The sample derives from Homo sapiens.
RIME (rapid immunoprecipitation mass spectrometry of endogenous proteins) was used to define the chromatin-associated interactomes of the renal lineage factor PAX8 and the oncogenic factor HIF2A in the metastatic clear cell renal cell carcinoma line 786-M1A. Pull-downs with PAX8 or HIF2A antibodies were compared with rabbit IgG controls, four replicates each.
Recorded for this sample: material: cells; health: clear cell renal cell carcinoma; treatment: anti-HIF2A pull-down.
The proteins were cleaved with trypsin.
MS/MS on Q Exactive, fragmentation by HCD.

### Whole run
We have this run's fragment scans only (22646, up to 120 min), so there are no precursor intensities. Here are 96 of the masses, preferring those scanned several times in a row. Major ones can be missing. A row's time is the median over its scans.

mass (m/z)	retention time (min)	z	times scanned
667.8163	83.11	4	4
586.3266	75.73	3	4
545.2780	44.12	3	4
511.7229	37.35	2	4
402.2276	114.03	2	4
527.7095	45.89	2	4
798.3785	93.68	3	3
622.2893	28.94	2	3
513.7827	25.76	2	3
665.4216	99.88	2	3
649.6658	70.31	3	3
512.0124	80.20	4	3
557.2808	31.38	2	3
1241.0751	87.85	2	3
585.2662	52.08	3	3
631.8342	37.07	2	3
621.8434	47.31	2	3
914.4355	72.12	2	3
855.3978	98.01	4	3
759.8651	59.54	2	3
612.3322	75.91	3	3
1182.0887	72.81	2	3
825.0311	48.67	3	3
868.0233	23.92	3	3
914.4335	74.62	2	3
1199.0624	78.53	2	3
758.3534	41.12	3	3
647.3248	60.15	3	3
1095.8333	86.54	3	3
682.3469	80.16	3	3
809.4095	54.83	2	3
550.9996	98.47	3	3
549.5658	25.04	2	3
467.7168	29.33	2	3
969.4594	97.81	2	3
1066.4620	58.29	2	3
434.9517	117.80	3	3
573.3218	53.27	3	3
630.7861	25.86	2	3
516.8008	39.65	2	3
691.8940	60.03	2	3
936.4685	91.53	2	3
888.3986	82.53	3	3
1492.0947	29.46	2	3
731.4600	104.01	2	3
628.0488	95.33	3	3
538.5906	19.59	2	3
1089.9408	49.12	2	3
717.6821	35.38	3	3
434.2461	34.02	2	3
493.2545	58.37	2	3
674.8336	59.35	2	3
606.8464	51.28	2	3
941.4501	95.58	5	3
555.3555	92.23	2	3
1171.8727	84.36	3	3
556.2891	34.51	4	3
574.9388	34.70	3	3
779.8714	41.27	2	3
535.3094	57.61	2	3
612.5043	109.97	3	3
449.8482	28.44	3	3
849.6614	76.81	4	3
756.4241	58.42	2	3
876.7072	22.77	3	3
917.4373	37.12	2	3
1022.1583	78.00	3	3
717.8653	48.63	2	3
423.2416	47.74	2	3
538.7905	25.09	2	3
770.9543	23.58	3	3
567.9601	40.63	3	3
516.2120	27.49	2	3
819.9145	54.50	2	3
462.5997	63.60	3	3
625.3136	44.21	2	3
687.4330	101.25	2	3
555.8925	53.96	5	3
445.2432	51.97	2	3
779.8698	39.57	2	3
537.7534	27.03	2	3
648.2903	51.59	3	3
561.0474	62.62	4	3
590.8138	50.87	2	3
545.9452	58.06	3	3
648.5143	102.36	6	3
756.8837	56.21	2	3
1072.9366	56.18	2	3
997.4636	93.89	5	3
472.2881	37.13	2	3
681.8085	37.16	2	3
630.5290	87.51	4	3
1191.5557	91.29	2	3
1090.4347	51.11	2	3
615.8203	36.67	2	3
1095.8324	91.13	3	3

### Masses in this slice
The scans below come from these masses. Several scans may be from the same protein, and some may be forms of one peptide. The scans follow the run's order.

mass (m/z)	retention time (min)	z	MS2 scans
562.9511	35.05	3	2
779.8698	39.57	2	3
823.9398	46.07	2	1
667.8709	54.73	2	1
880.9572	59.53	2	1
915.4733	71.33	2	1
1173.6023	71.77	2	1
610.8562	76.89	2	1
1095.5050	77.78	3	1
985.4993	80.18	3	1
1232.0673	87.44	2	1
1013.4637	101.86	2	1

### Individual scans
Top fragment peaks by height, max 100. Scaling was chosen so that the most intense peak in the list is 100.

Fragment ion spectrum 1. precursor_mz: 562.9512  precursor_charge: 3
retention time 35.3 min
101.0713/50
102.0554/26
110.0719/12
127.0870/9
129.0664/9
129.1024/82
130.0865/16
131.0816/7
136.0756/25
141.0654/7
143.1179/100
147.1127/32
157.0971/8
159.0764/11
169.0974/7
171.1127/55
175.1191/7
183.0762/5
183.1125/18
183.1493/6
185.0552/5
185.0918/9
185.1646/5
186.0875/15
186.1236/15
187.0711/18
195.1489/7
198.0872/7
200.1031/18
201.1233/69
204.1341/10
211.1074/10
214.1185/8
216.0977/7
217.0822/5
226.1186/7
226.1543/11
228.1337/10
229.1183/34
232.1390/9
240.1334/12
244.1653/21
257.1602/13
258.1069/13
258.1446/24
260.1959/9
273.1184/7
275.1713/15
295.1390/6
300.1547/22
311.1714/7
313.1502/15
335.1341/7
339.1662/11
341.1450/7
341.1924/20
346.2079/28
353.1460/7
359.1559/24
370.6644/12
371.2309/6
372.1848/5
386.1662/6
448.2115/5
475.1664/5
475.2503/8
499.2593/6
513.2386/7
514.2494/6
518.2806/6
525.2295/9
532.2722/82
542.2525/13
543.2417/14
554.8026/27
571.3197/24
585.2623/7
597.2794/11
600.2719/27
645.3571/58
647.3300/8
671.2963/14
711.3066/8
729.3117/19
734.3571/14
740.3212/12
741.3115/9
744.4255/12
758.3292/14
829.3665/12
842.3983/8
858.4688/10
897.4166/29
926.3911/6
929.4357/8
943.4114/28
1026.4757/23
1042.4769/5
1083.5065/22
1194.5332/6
Possible sequences:
* KDDPSQSANVLGEAQK - 99%
Source protein: Immunoglobulin G-binding protein A (spa, P38507, Staphylococcus aureus), a common contaminant
Annotation: {"y1": 147.1127, "y2": 275.1713, "y3": 346.2079, "y4": 475.2503, "y5": 532.2722, "y6": 645.3571, "y7": 744.4255, "y8": 858.4688, "b3": 359.1559, "b5": 543.2417, "b6": 671.2963, "b7": 758.3292, "b8": 829.3665, "b9": 943.4114, "b10": 1042.4769, "y1-H2O": 129.1024, "y1-NH3": 130.0865, "y2-H2O": 257.1602, "y2-NH3": 258.1446, "b2-H2O": 226.1186, "b3-H2O": 341.1450, "b5-H2O": 525.2295, "b7-H2O": 740.3212, "b7-NH3": 741.3115, "b7-H2O²⁺": 370.6644, "b9-NH3": 926.3911, "int GEA": 258.1069, "int SAN": 273.1184, "int PSQ-H2O": 295.1390, "int LGE": 300.1547, "int PSQ": 313.1502, "int SANV": 372.1848, "int GEAQ": 386.1662, "int PSQSAN": 585.2623, "Imm-Q": 101.0713, "Imm-E": 102.0554}

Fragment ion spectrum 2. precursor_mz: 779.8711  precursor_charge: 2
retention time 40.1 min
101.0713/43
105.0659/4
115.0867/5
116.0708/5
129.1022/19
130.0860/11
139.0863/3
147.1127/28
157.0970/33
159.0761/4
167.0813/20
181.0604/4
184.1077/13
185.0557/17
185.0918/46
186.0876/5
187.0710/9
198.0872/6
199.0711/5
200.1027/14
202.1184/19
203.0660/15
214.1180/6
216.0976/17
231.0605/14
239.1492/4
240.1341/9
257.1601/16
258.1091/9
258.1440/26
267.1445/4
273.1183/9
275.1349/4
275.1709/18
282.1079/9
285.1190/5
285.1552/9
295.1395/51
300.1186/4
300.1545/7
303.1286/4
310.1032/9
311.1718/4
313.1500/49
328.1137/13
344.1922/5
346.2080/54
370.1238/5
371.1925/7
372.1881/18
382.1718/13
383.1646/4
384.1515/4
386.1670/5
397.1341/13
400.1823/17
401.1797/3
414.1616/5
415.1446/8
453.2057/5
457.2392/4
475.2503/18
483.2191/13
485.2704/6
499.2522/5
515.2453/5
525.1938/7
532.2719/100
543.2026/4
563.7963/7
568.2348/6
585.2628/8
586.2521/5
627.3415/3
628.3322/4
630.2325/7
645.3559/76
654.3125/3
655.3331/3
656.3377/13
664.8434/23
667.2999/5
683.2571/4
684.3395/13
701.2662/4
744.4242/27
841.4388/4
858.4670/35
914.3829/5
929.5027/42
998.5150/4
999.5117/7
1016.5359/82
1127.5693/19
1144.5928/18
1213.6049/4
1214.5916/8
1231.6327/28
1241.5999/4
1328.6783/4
Against scan 1, the neutral mass is about 128.10 Da lighter. Recurring here: scan 1's y1, y2, y3, y4, y5, y6, y7 and y8. Shifted by that mass: that scan's b5 to 415.1446 (b4 here), b6 to 543.2026 (b5 here), b7 to 630.2325 (b6 here), b8 to 701.2662 (b7 here), b10 to 914.3829 (b9 here).
Possible sequences:
* DDPSQSANVLGEAQK - 99%
Source protein: Immunoglobulin G-binding protein A (spa, P38507, Staphylococcus aureus), a common contaminant
Annotation: {"y1": 147.1127, "y2": 275.1709, "y3": 346.2080, "y4": 475.2503, "y5": 532.2719, "y6": 645.3559, "y7": 744.4242, "y8": 858.4670, "y9": 929.5027, "y10": 1016.5359, "y11": 1144.5928, "y12": 1231.6327, "y13": 1328.6783, "y13²⁺": 664.8434, "b2": 231.0605, "b3": 328.1137, "b4": 415.1446, "b5": 543.2026, "b6": 630.2325, "b7": 701.2662, "b9": 914.3829, "y1-H2O": 129.1022, "y1-NH3": 130.0860, "y2-H2O": 257.1601, "y2-NH3": 258.1440, "y4-H2O": 457.2392, "y5-NH3": 515.2453, "y6-H2O": 627.3415, "y6-NH3": 628.3322, "y8-NH3": 841.4388, "y10-NH3": 999.5117, "y11-NH3": 1127.5693, "y11-H2O²⁺": 563.7963, "y12-H2O": 1213.6049, "y12-NH3": 1214.5916, "b3-H2O": 310.1032, "b4-H2O": 397.1341, "b5-H2O": 525.1938, "b7-H2O": 683.2571, "a2": 203.0660, "a3": 300.1186, "int PS-CO": 157.0970, "int SA": 159.0761, "int PS-H2O": 167.0813, "int PS": 185.0918, "int AN": 186.0876, "int GE": 187.0710, "int SQ-H2O": 198.0872, "int AQ": 200.1027, "int NV": 214.1180, "int SQ": 216.0976, "int GEA": 258.1091, "int SAN": 273.1183, "int SQS-H2O": 285.1190, "int ANV": 285.1552, "int PSQ-H2O": 295.1395, "int LGE": 300.1545, "int SQS": 303.1286, "int PSQ": 313.1500, "int LGEA": 371.1925, "int SANV": 372.1881, "int GEAQ": 386.1670, "int PSQS": 400.1823, "int QSAN": 401.1797, "int PSQSAN": 585.2628, "Imm-Q": 101.0713}

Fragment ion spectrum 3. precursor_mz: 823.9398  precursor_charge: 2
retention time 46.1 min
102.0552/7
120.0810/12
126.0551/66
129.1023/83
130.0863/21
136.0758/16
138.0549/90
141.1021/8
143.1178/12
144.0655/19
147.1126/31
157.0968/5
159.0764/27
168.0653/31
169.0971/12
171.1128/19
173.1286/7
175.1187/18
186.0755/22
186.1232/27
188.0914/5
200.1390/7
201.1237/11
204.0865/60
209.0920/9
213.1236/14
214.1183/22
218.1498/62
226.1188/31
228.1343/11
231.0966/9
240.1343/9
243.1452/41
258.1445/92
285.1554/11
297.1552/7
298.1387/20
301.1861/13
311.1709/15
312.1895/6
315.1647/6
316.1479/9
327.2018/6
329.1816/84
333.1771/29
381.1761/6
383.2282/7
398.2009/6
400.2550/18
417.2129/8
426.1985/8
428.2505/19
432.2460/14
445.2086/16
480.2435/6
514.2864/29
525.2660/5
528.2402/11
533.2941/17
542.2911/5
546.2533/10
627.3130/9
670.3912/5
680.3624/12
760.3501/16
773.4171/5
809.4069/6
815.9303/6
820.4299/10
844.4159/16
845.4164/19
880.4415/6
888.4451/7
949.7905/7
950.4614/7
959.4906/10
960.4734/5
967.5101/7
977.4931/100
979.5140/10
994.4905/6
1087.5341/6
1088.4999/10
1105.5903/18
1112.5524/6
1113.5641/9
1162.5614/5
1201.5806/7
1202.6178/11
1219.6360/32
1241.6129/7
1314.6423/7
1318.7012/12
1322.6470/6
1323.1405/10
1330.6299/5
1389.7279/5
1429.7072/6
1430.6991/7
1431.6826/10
Possible sequences:
* TGVAVNKPAEFTVDAK - 99%
Source protein: Filamin-A (FLNA, P21333)
Annotation: {"y1": 147.1126, "y2": 218.1498, "y3": 333.1771, "y4": 432.2460, "y5": 533.2941, "y6": 680.3624, "y7": 809.4069, "y8": 880.4415, "y9": 977.4931, "y10": 1105.5903, "y11": 1219.6360, "y12": 1318.7012, "y13": 1389.7279, "y15²⁺": 773.4171, "b2": 159.0764, "b3": 258.1445, "b4": 329.1816, "b5": 428.2505, "b6": 542.2911, "b7": 670.3912, "y1-H2O": 129.1023, "y1-NH3": 130.0863, "y2-H2O": 200.1390, "y2-NH3": 201.1237, "y3-H2O": 315.1647, "y3-NH3": 316.1479, "y9-H2O": 959.4906, "y9-NH3": 960.4734, "y9-H2O²⁺": 480.2435, "b3-H2O": 240.1343, "b4-H2O": 311.1709, "b6-NH3": 525.2660, "a4": 301.1861, "a5": 400.2550, "int PA-CO": 141.1021, "int VA-CO": 143.1178, "int GV": 157.0968, "int PA": 169.0971, "int VA": 171.1128, "int VN-CO": 186.1232, "int VN": 214.1183, "int GVA": 228.1343, "int NK": 243.1452, "int AVN": 285.1554, "int PAE": 298.1387, "int GVAV": 327.2018, "int PAEF": 445.2086, "int PAEFT": 546.2533, "Imm-E": 102.0552, "Imm-F": 120.0810}

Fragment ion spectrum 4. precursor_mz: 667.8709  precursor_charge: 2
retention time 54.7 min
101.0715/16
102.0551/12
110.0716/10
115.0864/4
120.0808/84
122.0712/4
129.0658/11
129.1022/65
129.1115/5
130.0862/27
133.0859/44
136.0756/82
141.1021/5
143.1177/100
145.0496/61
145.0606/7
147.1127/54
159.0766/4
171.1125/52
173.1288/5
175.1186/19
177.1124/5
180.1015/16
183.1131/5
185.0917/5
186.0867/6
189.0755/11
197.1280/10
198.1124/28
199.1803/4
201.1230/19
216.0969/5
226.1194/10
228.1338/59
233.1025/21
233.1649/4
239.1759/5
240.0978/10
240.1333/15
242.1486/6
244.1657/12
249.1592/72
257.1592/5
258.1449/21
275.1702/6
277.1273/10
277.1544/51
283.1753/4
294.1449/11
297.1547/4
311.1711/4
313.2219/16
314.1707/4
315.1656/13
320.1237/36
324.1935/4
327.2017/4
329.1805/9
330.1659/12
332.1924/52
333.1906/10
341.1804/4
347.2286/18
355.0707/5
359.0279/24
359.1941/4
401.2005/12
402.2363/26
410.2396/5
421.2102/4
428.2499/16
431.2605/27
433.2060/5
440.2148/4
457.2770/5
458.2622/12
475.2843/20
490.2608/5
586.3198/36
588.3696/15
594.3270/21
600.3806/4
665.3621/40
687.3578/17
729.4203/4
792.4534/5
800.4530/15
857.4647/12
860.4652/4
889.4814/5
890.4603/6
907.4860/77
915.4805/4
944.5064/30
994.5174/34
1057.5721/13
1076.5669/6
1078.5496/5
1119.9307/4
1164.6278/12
Possible sequences:
* GLGLSK(+114.03)AYVGQK - 90%
Source protein: Filamin-A (FLNA, P21333)
Annotation: {"y1": 147.1127, "y2": 275.1702, "y3": 332.1924, "y4": 431.2605, "y5": 594.3270, "y6": 665.3621, "y7": 907.4860, "y8": 994.5174, "y10": 1164.6278, "b2": 171.1125, "b3": 228.1338, "b5": 428.2499, "y1-H2O": 129.1022, "y1-NH3": 130.0862, "y2-H2O": 257.1592, "y2-NH3": 258.1449, "y3-NH3": 315.1656, "y7-NH3": 890.4603, "b5-H2O": 410.2396, "a2": 143.1177, "int SK(+114.03)A": 401.2005, "Imm-Q": 101.0715, "Imm-Y": 136.0756}

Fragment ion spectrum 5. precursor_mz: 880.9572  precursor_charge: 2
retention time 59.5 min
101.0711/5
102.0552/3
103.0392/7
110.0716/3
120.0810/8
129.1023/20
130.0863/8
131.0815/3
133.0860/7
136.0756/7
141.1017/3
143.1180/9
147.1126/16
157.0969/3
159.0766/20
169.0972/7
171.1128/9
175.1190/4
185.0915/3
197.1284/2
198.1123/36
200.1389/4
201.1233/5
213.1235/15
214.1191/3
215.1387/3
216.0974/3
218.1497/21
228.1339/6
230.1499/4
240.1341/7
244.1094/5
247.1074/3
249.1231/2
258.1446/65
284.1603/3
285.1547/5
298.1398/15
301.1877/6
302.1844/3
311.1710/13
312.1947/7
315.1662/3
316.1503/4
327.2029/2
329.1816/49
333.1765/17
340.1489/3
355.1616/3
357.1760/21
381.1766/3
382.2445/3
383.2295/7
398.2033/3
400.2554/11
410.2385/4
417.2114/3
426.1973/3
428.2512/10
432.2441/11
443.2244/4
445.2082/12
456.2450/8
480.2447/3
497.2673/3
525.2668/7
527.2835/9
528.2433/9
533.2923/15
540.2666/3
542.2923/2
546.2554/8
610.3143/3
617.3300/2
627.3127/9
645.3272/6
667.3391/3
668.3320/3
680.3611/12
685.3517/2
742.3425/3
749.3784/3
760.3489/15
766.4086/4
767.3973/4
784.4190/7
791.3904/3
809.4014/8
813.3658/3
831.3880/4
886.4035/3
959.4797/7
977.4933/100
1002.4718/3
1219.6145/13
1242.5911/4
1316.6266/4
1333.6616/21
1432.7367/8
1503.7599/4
Compared with scan 3, the neutral mass is about 114.03 Da heavier. Shared peaks include scan 3's y1, y2, y3, y4, y5, y6, y7 and y9. Moved by the same mass: scan 3's b7 to 784.4190, y10 to 1219.6145, y11 to 1333.6616, y12 to 1432.7367, y13 to 1503.7599.
Possible sequences:
* TGVAVNK(+114.03)PAEFTVDAK - 90%
Source protein: Filamin-A (FLNA, P21333)
Annotation: {"y1": 147.1126, "y2": 218.1497, "y3": 333.1765, "y4": 432.2441, "y5": 533.2923, "y6": 680.3611, "y7": 809.4014, "y9": 977.4933, "y10": 1219.6145, "y10²⁺": 610.3143, "y11": 1333.6616, "y11²⁺": 667.3391, "y12": 1432.7367, "y13": 1503.7599, "b2": 159.0766, "b3": 258.1446, "b4": 329.1816, "b5": 428.2512, "b6": 542.2923, "b7": 784.4190, "y1-H2O": 129.1023, "y1-NH3": 130.0863, "y2-H2O": 200.1389, "y2-NH3": 201.1233, "y3-H2O": 315.1662, "y3-NH3": 316.1503, "y7-H2O": 791.3904, "y9-H2O": 959.4797, "y9-H2O²⁺": 480.2447, "y11-NH3": 1316.6266, "b3-H2O": 240.1341, "b4-H2O": 311.1710, "b5-H2O": 410.2385, "b6-NH3": 525.2668, "b7-H2O": 766.4086, "b7-NH3": 767.3973, "a2": 131.0815, "a3": 230.1499, "a4": 301.1877, "a5": 400.2554, "int PA-CO": 141.1017, "int VA-CO": 143.1180, "int GV": 157.0969, "int PA": 169.0972, "int VA": 171.1128, "int VN": 214.1191, "int GVA": 228.1339, "int FT": 249.1231, "int AVN": 285.1547, "int PAE": 298.1398, "int GVAV": 327.2029, "int NK(+114.03)": 357.1760, "int PAEF": 445.2082, "int VNK(+114.03)": 456.2450, "int AVNK(+114.03)": 527.2835, "int K(+114.03)PAE": 540.2666, "int PAEFT": 546.2554, "int PAEFTV": 645.3272, "Imm-E": 102.0552, "Imm-F": 120.0810}

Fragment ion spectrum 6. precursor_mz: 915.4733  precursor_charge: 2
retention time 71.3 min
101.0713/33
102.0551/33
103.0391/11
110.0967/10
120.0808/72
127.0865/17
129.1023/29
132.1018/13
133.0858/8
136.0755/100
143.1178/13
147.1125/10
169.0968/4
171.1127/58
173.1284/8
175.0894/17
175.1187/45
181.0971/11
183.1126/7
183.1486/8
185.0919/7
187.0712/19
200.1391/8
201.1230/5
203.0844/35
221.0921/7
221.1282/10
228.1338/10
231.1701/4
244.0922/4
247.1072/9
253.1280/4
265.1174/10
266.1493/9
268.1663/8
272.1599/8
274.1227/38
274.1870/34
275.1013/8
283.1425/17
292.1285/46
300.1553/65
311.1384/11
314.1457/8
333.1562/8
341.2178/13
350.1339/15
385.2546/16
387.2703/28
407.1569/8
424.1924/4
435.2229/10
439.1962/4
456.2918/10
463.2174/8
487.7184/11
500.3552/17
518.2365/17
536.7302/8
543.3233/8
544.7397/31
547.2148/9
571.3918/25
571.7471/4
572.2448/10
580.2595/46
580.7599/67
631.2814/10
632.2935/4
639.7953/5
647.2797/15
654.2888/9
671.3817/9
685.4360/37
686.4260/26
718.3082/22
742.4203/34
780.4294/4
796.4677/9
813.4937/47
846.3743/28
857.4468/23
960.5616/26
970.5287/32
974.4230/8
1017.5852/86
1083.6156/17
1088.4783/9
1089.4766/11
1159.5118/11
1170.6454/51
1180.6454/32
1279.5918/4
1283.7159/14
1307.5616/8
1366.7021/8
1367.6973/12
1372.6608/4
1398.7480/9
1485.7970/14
Possible sequences:
* AMAASDISLLDAQSAPLR - 99%
Source protein: Beta-lactoglobulin (LGB, P02754, Bos taurus), a common contaminant
Annotation: {"y1": 175.1187, "y3": 385.2546, "y4": 456.2918, "y5": 543.3233, "y6": 671.3817, "y7": 742.4203, "y8": 857.4468, "y9": 970.5287, "y10": 1083.6156, "y11": 1170.6454, "y13": 1398.7480, "y14": 1485.7970, "b2": 203.0844, "b3": 274.1227, "b6": 547.2148, "a2": 175.0894, "int LDA": 300.1553, "Imm-Q": 101.0713}

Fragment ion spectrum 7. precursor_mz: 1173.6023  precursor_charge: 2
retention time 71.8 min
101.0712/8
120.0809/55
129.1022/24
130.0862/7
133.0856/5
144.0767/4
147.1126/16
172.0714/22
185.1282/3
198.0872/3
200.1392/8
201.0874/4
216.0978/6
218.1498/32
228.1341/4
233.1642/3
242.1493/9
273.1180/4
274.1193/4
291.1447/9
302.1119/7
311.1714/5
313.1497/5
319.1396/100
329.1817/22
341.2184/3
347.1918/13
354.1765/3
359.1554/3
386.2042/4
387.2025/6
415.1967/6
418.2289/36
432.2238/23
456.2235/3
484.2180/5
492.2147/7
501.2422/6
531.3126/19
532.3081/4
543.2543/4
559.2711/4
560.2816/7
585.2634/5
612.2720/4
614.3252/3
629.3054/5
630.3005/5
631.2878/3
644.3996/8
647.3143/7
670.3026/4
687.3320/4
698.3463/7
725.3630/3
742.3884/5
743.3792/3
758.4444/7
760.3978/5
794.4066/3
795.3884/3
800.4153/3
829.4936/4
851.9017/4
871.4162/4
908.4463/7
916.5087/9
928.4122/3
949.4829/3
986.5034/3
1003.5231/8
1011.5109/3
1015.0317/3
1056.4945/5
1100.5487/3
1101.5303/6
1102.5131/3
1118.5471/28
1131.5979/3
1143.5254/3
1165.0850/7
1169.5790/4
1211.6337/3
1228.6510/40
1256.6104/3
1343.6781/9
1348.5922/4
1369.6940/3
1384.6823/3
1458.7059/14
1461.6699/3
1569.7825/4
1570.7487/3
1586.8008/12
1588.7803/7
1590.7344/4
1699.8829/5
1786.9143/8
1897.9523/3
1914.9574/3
Possible sequences:
* NGFIQSLKDDPSQSANLLAEAK - 99%
Source protein: Immunoglobulin G-binding protein A (spa, P38507, Staphylococcus aureus), a common contaminant
Annotation: {"y1": 147.1126, "y2": 218.1498, "y3": 347.1918, "y4": 418.2289, "y5": 531.3126, "y6": 644.3996, "y7": 758.4444, "y9": 916.5087, "y11": 1131.5979, "y12": 1228.6510, "y13": 1343.6781, "y14": 1458.7059, "y15": 1586.8008, "y16": 1699.8829, "y17": 1786.9143, "y18": 1914.9574, "b2": 172.0714, "b3": 319.1396, "b4": 432.2238, "b5": 560.2816, "b6": 647.3143, "b7": 760.3978, "b9": 1003.5231, "b10": 1118.5471, "b16²⁺": 851.9017, "b17²⁺": 908.4463, "b21²⁺": 1100.5487, "y1-H2O": 129.1022, "y1-NH3": 130.0862, "y2-H2O": 200.1392, "y3-H2O": 329.1817, "y12-NH3": 1211.6337, "y15-NH3": 1569.7825, "y18-NH3": 1897.9523, "y18-NH3²⁺": 949.4829, "b3-NH3": 302.1119, "b4-NH3": 415.1967, "b5-NH3": 543.2543, "b6-H2O": 629.3054, "b7-H2O": 742.3884, "b15-H2O": 1570.7487, "a2": 144.0767, "a3": 291.1447, "parent-NH3²⁺": 1165.0850, "int LA": 185.1282, "int QS-H2O": 198.0872, "int AE": 201.0874, "int QS": 216.0978, "int NL": 228.1341, "int IQ": 242.1493, "int SAN": 273.1180, "int PSQ": 313.1497, "int NLL": 341.2184, "int KDD": 359.1554, "int SANL": 386.2042, "int PSQSAN": 585.2634, "Imm-Q": 101.0712, "Imm-F": 120.0809}

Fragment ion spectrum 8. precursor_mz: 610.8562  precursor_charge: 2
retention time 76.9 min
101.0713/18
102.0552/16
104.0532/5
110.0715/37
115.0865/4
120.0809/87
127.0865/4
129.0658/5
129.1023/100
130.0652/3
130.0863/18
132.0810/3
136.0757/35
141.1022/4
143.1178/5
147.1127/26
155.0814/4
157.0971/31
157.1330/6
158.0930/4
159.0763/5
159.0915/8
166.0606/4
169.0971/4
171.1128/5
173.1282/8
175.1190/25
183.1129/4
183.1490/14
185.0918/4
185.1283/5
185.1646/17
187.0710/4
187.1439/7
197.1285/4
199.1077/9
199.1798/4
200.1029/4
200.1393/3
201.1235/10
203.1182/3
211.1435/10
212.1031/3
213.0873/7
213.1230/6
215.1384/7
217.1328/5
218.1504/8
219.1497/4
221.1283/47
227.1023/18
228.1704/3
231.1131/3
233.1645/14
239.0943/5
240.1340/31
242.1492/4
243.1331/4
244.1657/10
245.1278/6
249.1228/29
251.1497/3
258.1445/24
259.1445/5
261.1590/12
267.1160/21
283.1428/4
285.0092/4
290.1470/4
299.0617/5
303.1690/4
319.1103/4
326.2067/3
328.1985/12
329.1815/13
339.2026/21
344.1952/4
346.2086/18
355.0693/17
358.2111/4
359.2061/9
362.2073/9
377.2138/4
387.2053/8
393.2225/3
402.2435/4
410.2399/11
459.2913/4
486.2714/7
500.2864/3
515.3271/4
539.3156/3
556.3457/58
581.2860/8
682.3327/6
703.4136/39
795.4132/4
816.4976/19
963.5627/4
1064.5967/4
Possible sequences:
* GVTFLFPIQAK - 99%
Source protein: Nucleolar RNA helicase 2 (DDX21, Q9NR30)
Annotation: {"y1": 147.1127, "y2": 218.1504, "y3": 346.2086, "y4": 459.2913, "y5": 556.3457, "y6": 703.4136, "y7": 816.4976, "y8": 963.5627, "b2": 157.0971, "b3": 258.1445, "y1-NH3": 130.0863, "y2-H2O": 200.1393, "y2-NH3": 201.1235, "y3-H2O": 328.1985, "y3-NH3": 329.1815, "y5-NH3": 539.3156, "b3-H2O": 240.1340, "b4-H2O": 387.2053, "b5-H2O": 500.2864, "a2": 129.1023, "int PI-CO": 183.1490, "int QA": 200.1029, "int PI": 211.1435, "int FP-CO": 217.1328, "int TF-CO": 221.1283, "int TF-H2O": 231.1131, "int FL-CO": 233.1645, "int IQ": 242.1492, "int FP": 245.1278, "int TF": 249.1228, "int FL": 261.1590, "int PIQ": 339.2026, "int TFL-H2O": 344.1952, "int LFP": 358.2111, "int TFL": 362.2073, "int PIQA": 410.2399, "int FPIQ": 486.2714, "Imm-Q": 101.0713, "Imm-F": 120.0809}

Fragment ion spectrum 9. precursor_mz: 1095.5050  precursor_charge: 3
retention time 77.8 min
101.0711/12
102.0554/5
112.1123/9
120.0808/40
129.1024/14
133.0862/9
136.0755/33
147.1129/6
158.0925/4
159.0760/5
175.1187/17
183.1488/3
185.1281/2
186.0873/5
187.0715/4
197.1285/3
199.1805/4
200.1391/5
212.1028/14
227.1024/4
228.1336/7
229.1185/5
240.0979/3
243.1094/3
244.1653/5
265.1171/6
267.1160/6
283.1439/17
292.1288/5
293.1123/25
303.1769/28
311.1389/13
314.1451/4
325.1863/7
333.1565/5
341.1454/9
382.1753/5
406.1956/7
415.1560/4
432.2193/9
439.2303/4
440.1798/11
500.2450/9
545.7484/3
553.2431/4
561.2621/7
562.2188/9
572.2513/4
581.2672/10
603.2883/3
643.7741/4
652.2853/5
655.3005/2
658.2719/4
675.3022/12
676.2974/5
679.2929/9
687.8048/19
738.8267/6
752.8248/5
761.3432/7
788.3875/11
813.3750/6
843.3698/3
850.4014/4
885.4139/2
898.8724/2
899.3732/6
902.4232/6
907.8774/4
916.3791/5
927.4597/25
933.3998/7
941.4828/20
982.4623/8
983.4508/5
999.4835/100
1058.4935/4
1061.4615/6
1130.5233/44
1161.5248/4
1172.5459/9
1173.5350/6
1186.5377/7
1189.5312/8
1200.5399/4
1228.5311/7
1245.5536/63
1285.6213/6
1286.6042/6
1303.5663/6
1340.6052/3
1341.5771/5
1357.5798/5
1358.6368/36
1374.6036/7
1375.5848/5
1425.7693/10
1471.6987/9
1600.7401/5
Possible sequences:
* ADNNFNKEQQNAFYEILN(+0.98)MPNLNEEQR - 99%
Source protein: Immunoglobulin G-binding protein A (spa, P38507, Staphylococcus aureus), a common contaminant
Annotation: {"y1": 175.1187, "y2": 303.1769, "y3": 432.2193, "y4": 561.2621, "y5": 675.3022, "y6": 788.3875, "y7": 902.4232, "y8": 999.4835, "y8²⁺": 500.2450, "y9": 1130.5233, "y10": 1245.5536, "y11": 1358.6368, "y13": 1600.7401, "b2": 187.0715, "b4": 415.1560, "b5": 562.2188, "b8": 933.3998, "b9": 1061.4615, "b10": 1189.5312, "b11": 1303.5663, "b11²⁺": 652.2853, "b12": 1374.6036, "b12²⁺": 687.8048, "b13²⁺": 761.3432, "y1-NH3": 158.0925, "y5-NH3": 658.2719, "y7-NH3": 885.4139, "y8-NH3": 982.4623, "y10-NH3": 1228.5311, "b8-NH3": 916.3791, "b11-NH3²⁺": 643.7741, "b12-NH3": 1357.5798, "b12-NH3²⁺": 679.2929, "b13-NH3²⁺": 752.8248, "b15-NH3²⁺": 898.8724, "a2": 159.0760, "a10": 1161.5248, "int NA": 186.0873, "int NL-CO": 200.1391, "int PN": 212.1028, "int NL": 228.1336, "int LN(+0.98)": 229.1185, "int QN": 243.1094, "int YE-CO": 265.1171, "int FY-CO": 283.1439, "int YE": 293.1123, "int FY": 311.1389, "int QNA": 314.1451, "int PNL": 325.1863, "int NAF": 333.1565, "int AFY": 382.1753, "int YEI": 406.1956, "int PNLN": 439.2303, "int FYE": 440.1798, "Imm-Q": 101.0711, "Imm-E": 102.0554, "Imm-F": 120.0808, "Imm-Y": 136.0755}

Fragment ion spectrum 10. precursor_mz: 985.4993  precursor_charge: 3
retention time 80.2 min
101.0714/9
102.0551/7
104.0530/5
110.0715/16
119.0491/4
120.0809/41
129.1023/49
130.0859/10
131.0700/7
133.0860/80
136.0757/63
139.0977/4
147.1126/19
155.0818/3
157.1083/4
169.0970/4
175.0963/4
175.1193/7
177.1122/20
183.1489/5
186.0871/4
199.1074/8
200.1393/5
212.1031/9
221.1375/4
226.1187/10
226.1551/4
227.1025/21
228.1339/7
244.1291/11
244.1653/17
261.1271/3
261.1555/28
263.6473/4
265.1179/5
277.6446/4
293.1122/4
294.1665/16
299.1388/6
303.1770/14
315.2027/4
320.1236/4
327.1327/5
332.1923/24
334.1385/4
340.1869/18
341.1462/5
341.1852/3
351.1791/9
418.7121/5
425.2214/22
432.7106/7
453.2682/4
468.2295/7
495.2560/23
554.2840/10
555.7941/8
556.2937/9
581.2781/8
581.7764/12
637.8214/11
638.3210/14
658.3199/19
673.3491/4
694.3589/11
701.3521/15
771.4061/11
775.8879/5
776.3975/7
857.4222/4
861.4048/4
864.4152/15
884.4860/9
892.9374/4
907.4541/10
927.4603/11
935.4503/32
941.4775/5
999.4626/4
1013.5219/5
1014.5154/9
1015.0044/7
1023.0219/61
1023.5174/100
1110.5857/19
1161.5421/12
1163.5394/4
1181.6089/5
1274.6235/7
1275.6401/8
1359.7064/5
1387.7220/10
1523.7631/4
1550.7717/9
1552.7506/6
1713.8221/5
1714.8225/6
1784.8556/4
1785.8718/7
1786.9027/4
Possible sequences:
* YLYEIARRHPYFYAPELLYYANK as its M+1 isotope - 98%
Source protein: Albumin (ALB, P02769, Bos taurus), a common contaminant
Annotation: {"y1": 147.1126, "y2": 261.1555, "y3": 332.1923, "y4": 495.2560, "y5": 658.3199, "y6": 771.4061, "y7": 884.4860, "y8": 1013.5219, "y9": 1110.5857, "y9²⁺": 555.7941, "y10": 1181.6089, "y16²⁺": 1023.0219, "y1-H2O": 129.1023, "y1-NH3": 130.0859, "y2-NH3": 244.1291, "int PEL": 340.1869, "int PELL": 453.2682, "int RHPY": 554.2840, "Imm-E": 102.0551, "Imm-H": 110.0715, "Imm-F": 120.0809, "Imm-Y": 136.0757, "y9²⁺ M+1": 556.2937, "y16²⁺ M+1": 1023.5174}

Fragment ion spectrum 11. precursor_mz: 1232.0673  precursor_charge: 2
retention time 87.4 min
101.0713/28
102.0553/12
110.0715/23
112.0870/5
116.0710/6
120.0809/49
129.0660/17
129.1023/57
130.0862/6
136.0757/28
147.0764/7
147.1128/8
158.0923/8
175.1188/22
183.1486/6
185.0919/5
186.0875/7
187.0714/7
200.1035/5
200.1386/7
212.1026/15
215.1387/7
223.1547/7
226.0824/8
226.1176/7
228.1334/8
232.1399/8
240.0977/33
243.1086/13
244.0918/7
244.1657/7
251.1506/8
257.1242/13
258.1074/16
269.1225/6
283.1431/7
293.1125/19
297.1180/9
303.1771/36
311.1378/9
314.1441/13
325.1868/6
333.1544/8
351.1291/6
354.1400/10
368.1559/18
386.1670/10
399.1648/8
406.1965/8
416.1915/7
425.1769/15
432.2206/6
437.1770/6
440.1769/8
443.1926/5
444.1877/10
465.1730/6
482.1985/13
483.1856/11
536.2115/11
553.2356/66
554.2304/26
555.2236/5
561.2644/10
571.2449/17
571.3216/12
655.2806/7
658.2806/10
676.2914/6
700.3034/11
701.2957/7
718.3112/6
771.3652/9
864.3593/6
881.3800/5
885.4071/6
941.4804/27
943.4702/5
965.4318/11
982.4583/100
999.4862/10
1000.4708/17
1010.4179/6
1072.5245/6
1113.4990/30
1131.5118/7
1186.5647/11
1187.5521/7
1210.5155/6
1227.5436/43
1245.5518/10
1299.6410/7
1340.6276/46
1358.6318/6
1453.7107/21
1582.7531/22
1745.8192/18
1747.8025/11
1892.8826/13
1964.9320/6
Relative to scan 9, this peptide measures about 821.37 Da lighter. Shared peaks include that scan's y1, y2, y3 and y4.
Possible sequences:
* EQQNAFYEILNMPNLN(-17.03)EEQR - 70%
* EQQNAFYEILNMPN(-17.03)LNEEQR - 5%
* none of these - 25%
Source protein: Immunoglobulin G-binding protein A (spa, P38507, Staphylococcus aureus), a common contaminant, if the peptide is right
Annotation (first sequence): {"y1": 175.1188, "y2": 303.1771, "y3": 432.2206, "y4": 561.2644, "y5": 658.2806, "y6": 771.3652, "y7": 885.4071, "y8": 982.4583, "y9": 1113.4990, "y10": 1227.5436, "y11": 1340.6276, "y12": 1453.7107, "y13": 1582.7531, "y14": 1745.8192, "y15": 1892.8826, "b2": 258.1074, "b3": 386.1670, "b5": 571.2449, "b6": 718.3112, "b7": 881.3800, "b8": 1010.4179, "y1-NH3": 158.0923, "y8-NH3": 965.4318, "y10-NH3": 1210.5155, "b2-H2O": 240.0977, "b3-H2O": 368.1559, "b4-H2O": 482.1985, "b4-NH3": 483.1856, "b5-H2O": 553.2356, "b6-H2O": 700.3034, "b6-NH3": 701.2957, "b7-NH3": 864.3593, "a1": 102.0553, "int NA": 186.0875, "int LN-CO": 200.1386, "int PN": 212.1026, "int LN": 228.1334, "int QN": 243.1086, "int QQ": 257.1242, "int FY-CO": 283.1431, "int YE": 293.1125, "int FY": 311.1378, "int QNA": 314.1441, "int PNL": 325.1868, "int NAF": 333.1544, "int YEI": 406.1965, "Imm-Q": 101.0713, "Imm-R-NH3": 112.0870, "Imm-F": 120.0809, "Imm-Y": 136.0757}

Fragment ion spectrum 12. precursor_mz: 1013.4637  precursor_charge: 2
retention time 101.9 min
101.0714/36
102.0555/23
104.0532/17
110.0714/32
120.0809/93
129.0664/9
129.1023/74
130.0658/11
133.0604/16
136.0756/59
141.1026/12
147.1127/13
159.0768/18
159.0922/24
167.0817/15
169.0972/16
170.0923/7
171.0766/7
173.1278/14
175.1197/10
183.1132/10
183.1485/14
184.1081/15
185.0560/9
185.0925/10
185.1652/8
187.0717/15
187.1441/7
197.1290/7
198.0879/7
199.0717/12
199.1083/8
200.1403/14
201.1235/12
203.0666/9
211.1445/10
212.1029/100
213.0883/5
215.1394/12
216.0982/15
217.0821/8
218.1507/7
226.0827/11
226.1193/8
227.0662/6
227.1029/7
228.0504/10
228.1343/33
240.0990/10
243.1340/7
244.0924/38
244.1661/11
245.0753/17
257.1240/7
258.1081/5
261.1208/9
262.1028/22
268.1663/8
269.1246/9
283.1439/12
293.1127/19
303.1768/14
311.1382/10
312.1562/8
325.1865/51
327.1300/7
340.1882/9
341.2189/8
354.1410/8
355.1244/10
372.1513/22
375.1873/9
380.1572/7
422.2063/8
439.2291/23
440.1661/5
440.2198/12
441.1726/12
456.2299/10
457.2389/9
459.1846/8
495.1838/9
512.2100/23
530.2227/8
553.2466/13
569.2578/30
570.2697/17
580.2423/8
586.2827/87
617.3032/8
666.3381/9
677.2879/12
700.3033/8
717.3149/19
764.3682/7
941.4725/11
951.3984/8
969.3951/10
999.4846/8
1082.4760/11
Possible sequences:
* DQQSAFYEILNMPNLNE - 99%
Source protein: Immunoglobulin G-binding protein A (spa, P38507, Staphylococcus aureus), a common contaminant
Annotation: {"y2": 262.1028, "y3": 375.1873, "y5": 586.2827, "b2": 244.0924, "b3": 372.1513, "b4": 459.1846, "b5": 530.2227, "b6": 677.2879, "b8": 969.3951, "b9": 1082.4760, "y2-NH3": 245.0753, "y5-NH3": 569.2578, "y6-NH3": 700.3033, "b2-H2O": 226.0827, "b2-NH3": 227.0662, "b3-H2O": 354.1410, "b3-NH3": 355.1244, "b4-H2O": 441.1726, "b5-H2O": 512.2100, "a2": 216.0982, "int PNL": 325.1865, "int ILN": 341.2189, "int PNLN": 439.2291, "int LNMP": 456.2299, "Imm-Q": 101.0714, "Imm-E": 102.0555, "Imm-M": 104.0532, "Imm-F": 120.0809, "Imm-Y": 136.0756}

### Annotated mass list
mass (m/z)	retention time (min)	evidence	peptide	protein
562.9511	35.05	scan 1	KDDPSQSANVLGEAQK	spa of Staphylococcus aureus, a contaminant
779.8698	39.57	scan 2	DDPSQSANVLGEAQK	spa of Staphylococcus aureus, a contaminant
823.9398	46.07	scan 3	TGVAVNKPAEFTVDAK	FLNA
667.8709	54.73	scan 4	GLGLSK(+114.03)AYVGQK	FLNA
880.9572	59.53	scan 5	TGVAVNK(+114.03)PAEFTVDAK	FLNA
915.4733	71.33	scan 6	AMAASDISLLDAQSAPLR	LGB of Bos taurus, a contaminant
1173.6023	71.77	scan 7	NGFIQSLKDDPSQSANLLAEAK	spa of Staphylococcus aureus, a contaminant
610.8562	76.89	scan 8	GVTFLFPIQAK	DDX21
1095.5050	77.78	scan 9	ADNNFNKEQQNAFYEILN(+0.98)MPNLNEEQR	spa of Staphylococcus aureus, a contaminant
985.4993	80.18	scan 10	YLYEIARRHPYFYAPELLYYANK as its M+1 isotope	ALB of Bos taurus, a contaminant
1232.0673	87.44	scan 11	EQQNAFYEILNMPNLN(-17.03)EEQR (uncertain)	spa of Staphylococcus aureus, a contaminant, if the peptide is right
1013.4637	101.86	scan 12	DQQSAFYEILNMPNLNE	spa of Staphylococcus aureus, a contaminant

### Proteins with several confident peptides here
- Scans 1, 2, 7, 9 and 12: 5 peptides of Immunoglobulin G-binding protein A (spa, P38507, Staphylococcus aureus), a common contaminant. These scans cover residues 69-84, 103-119 and 154-202 of its 508 residues. Scan 11 may belong here too.
- Scans 3, 4 and 5: 2 peptides of Filamin-A (FLNA, P21333). These scans cover residues 685-700 and 2564-2575 of its 2647 residues.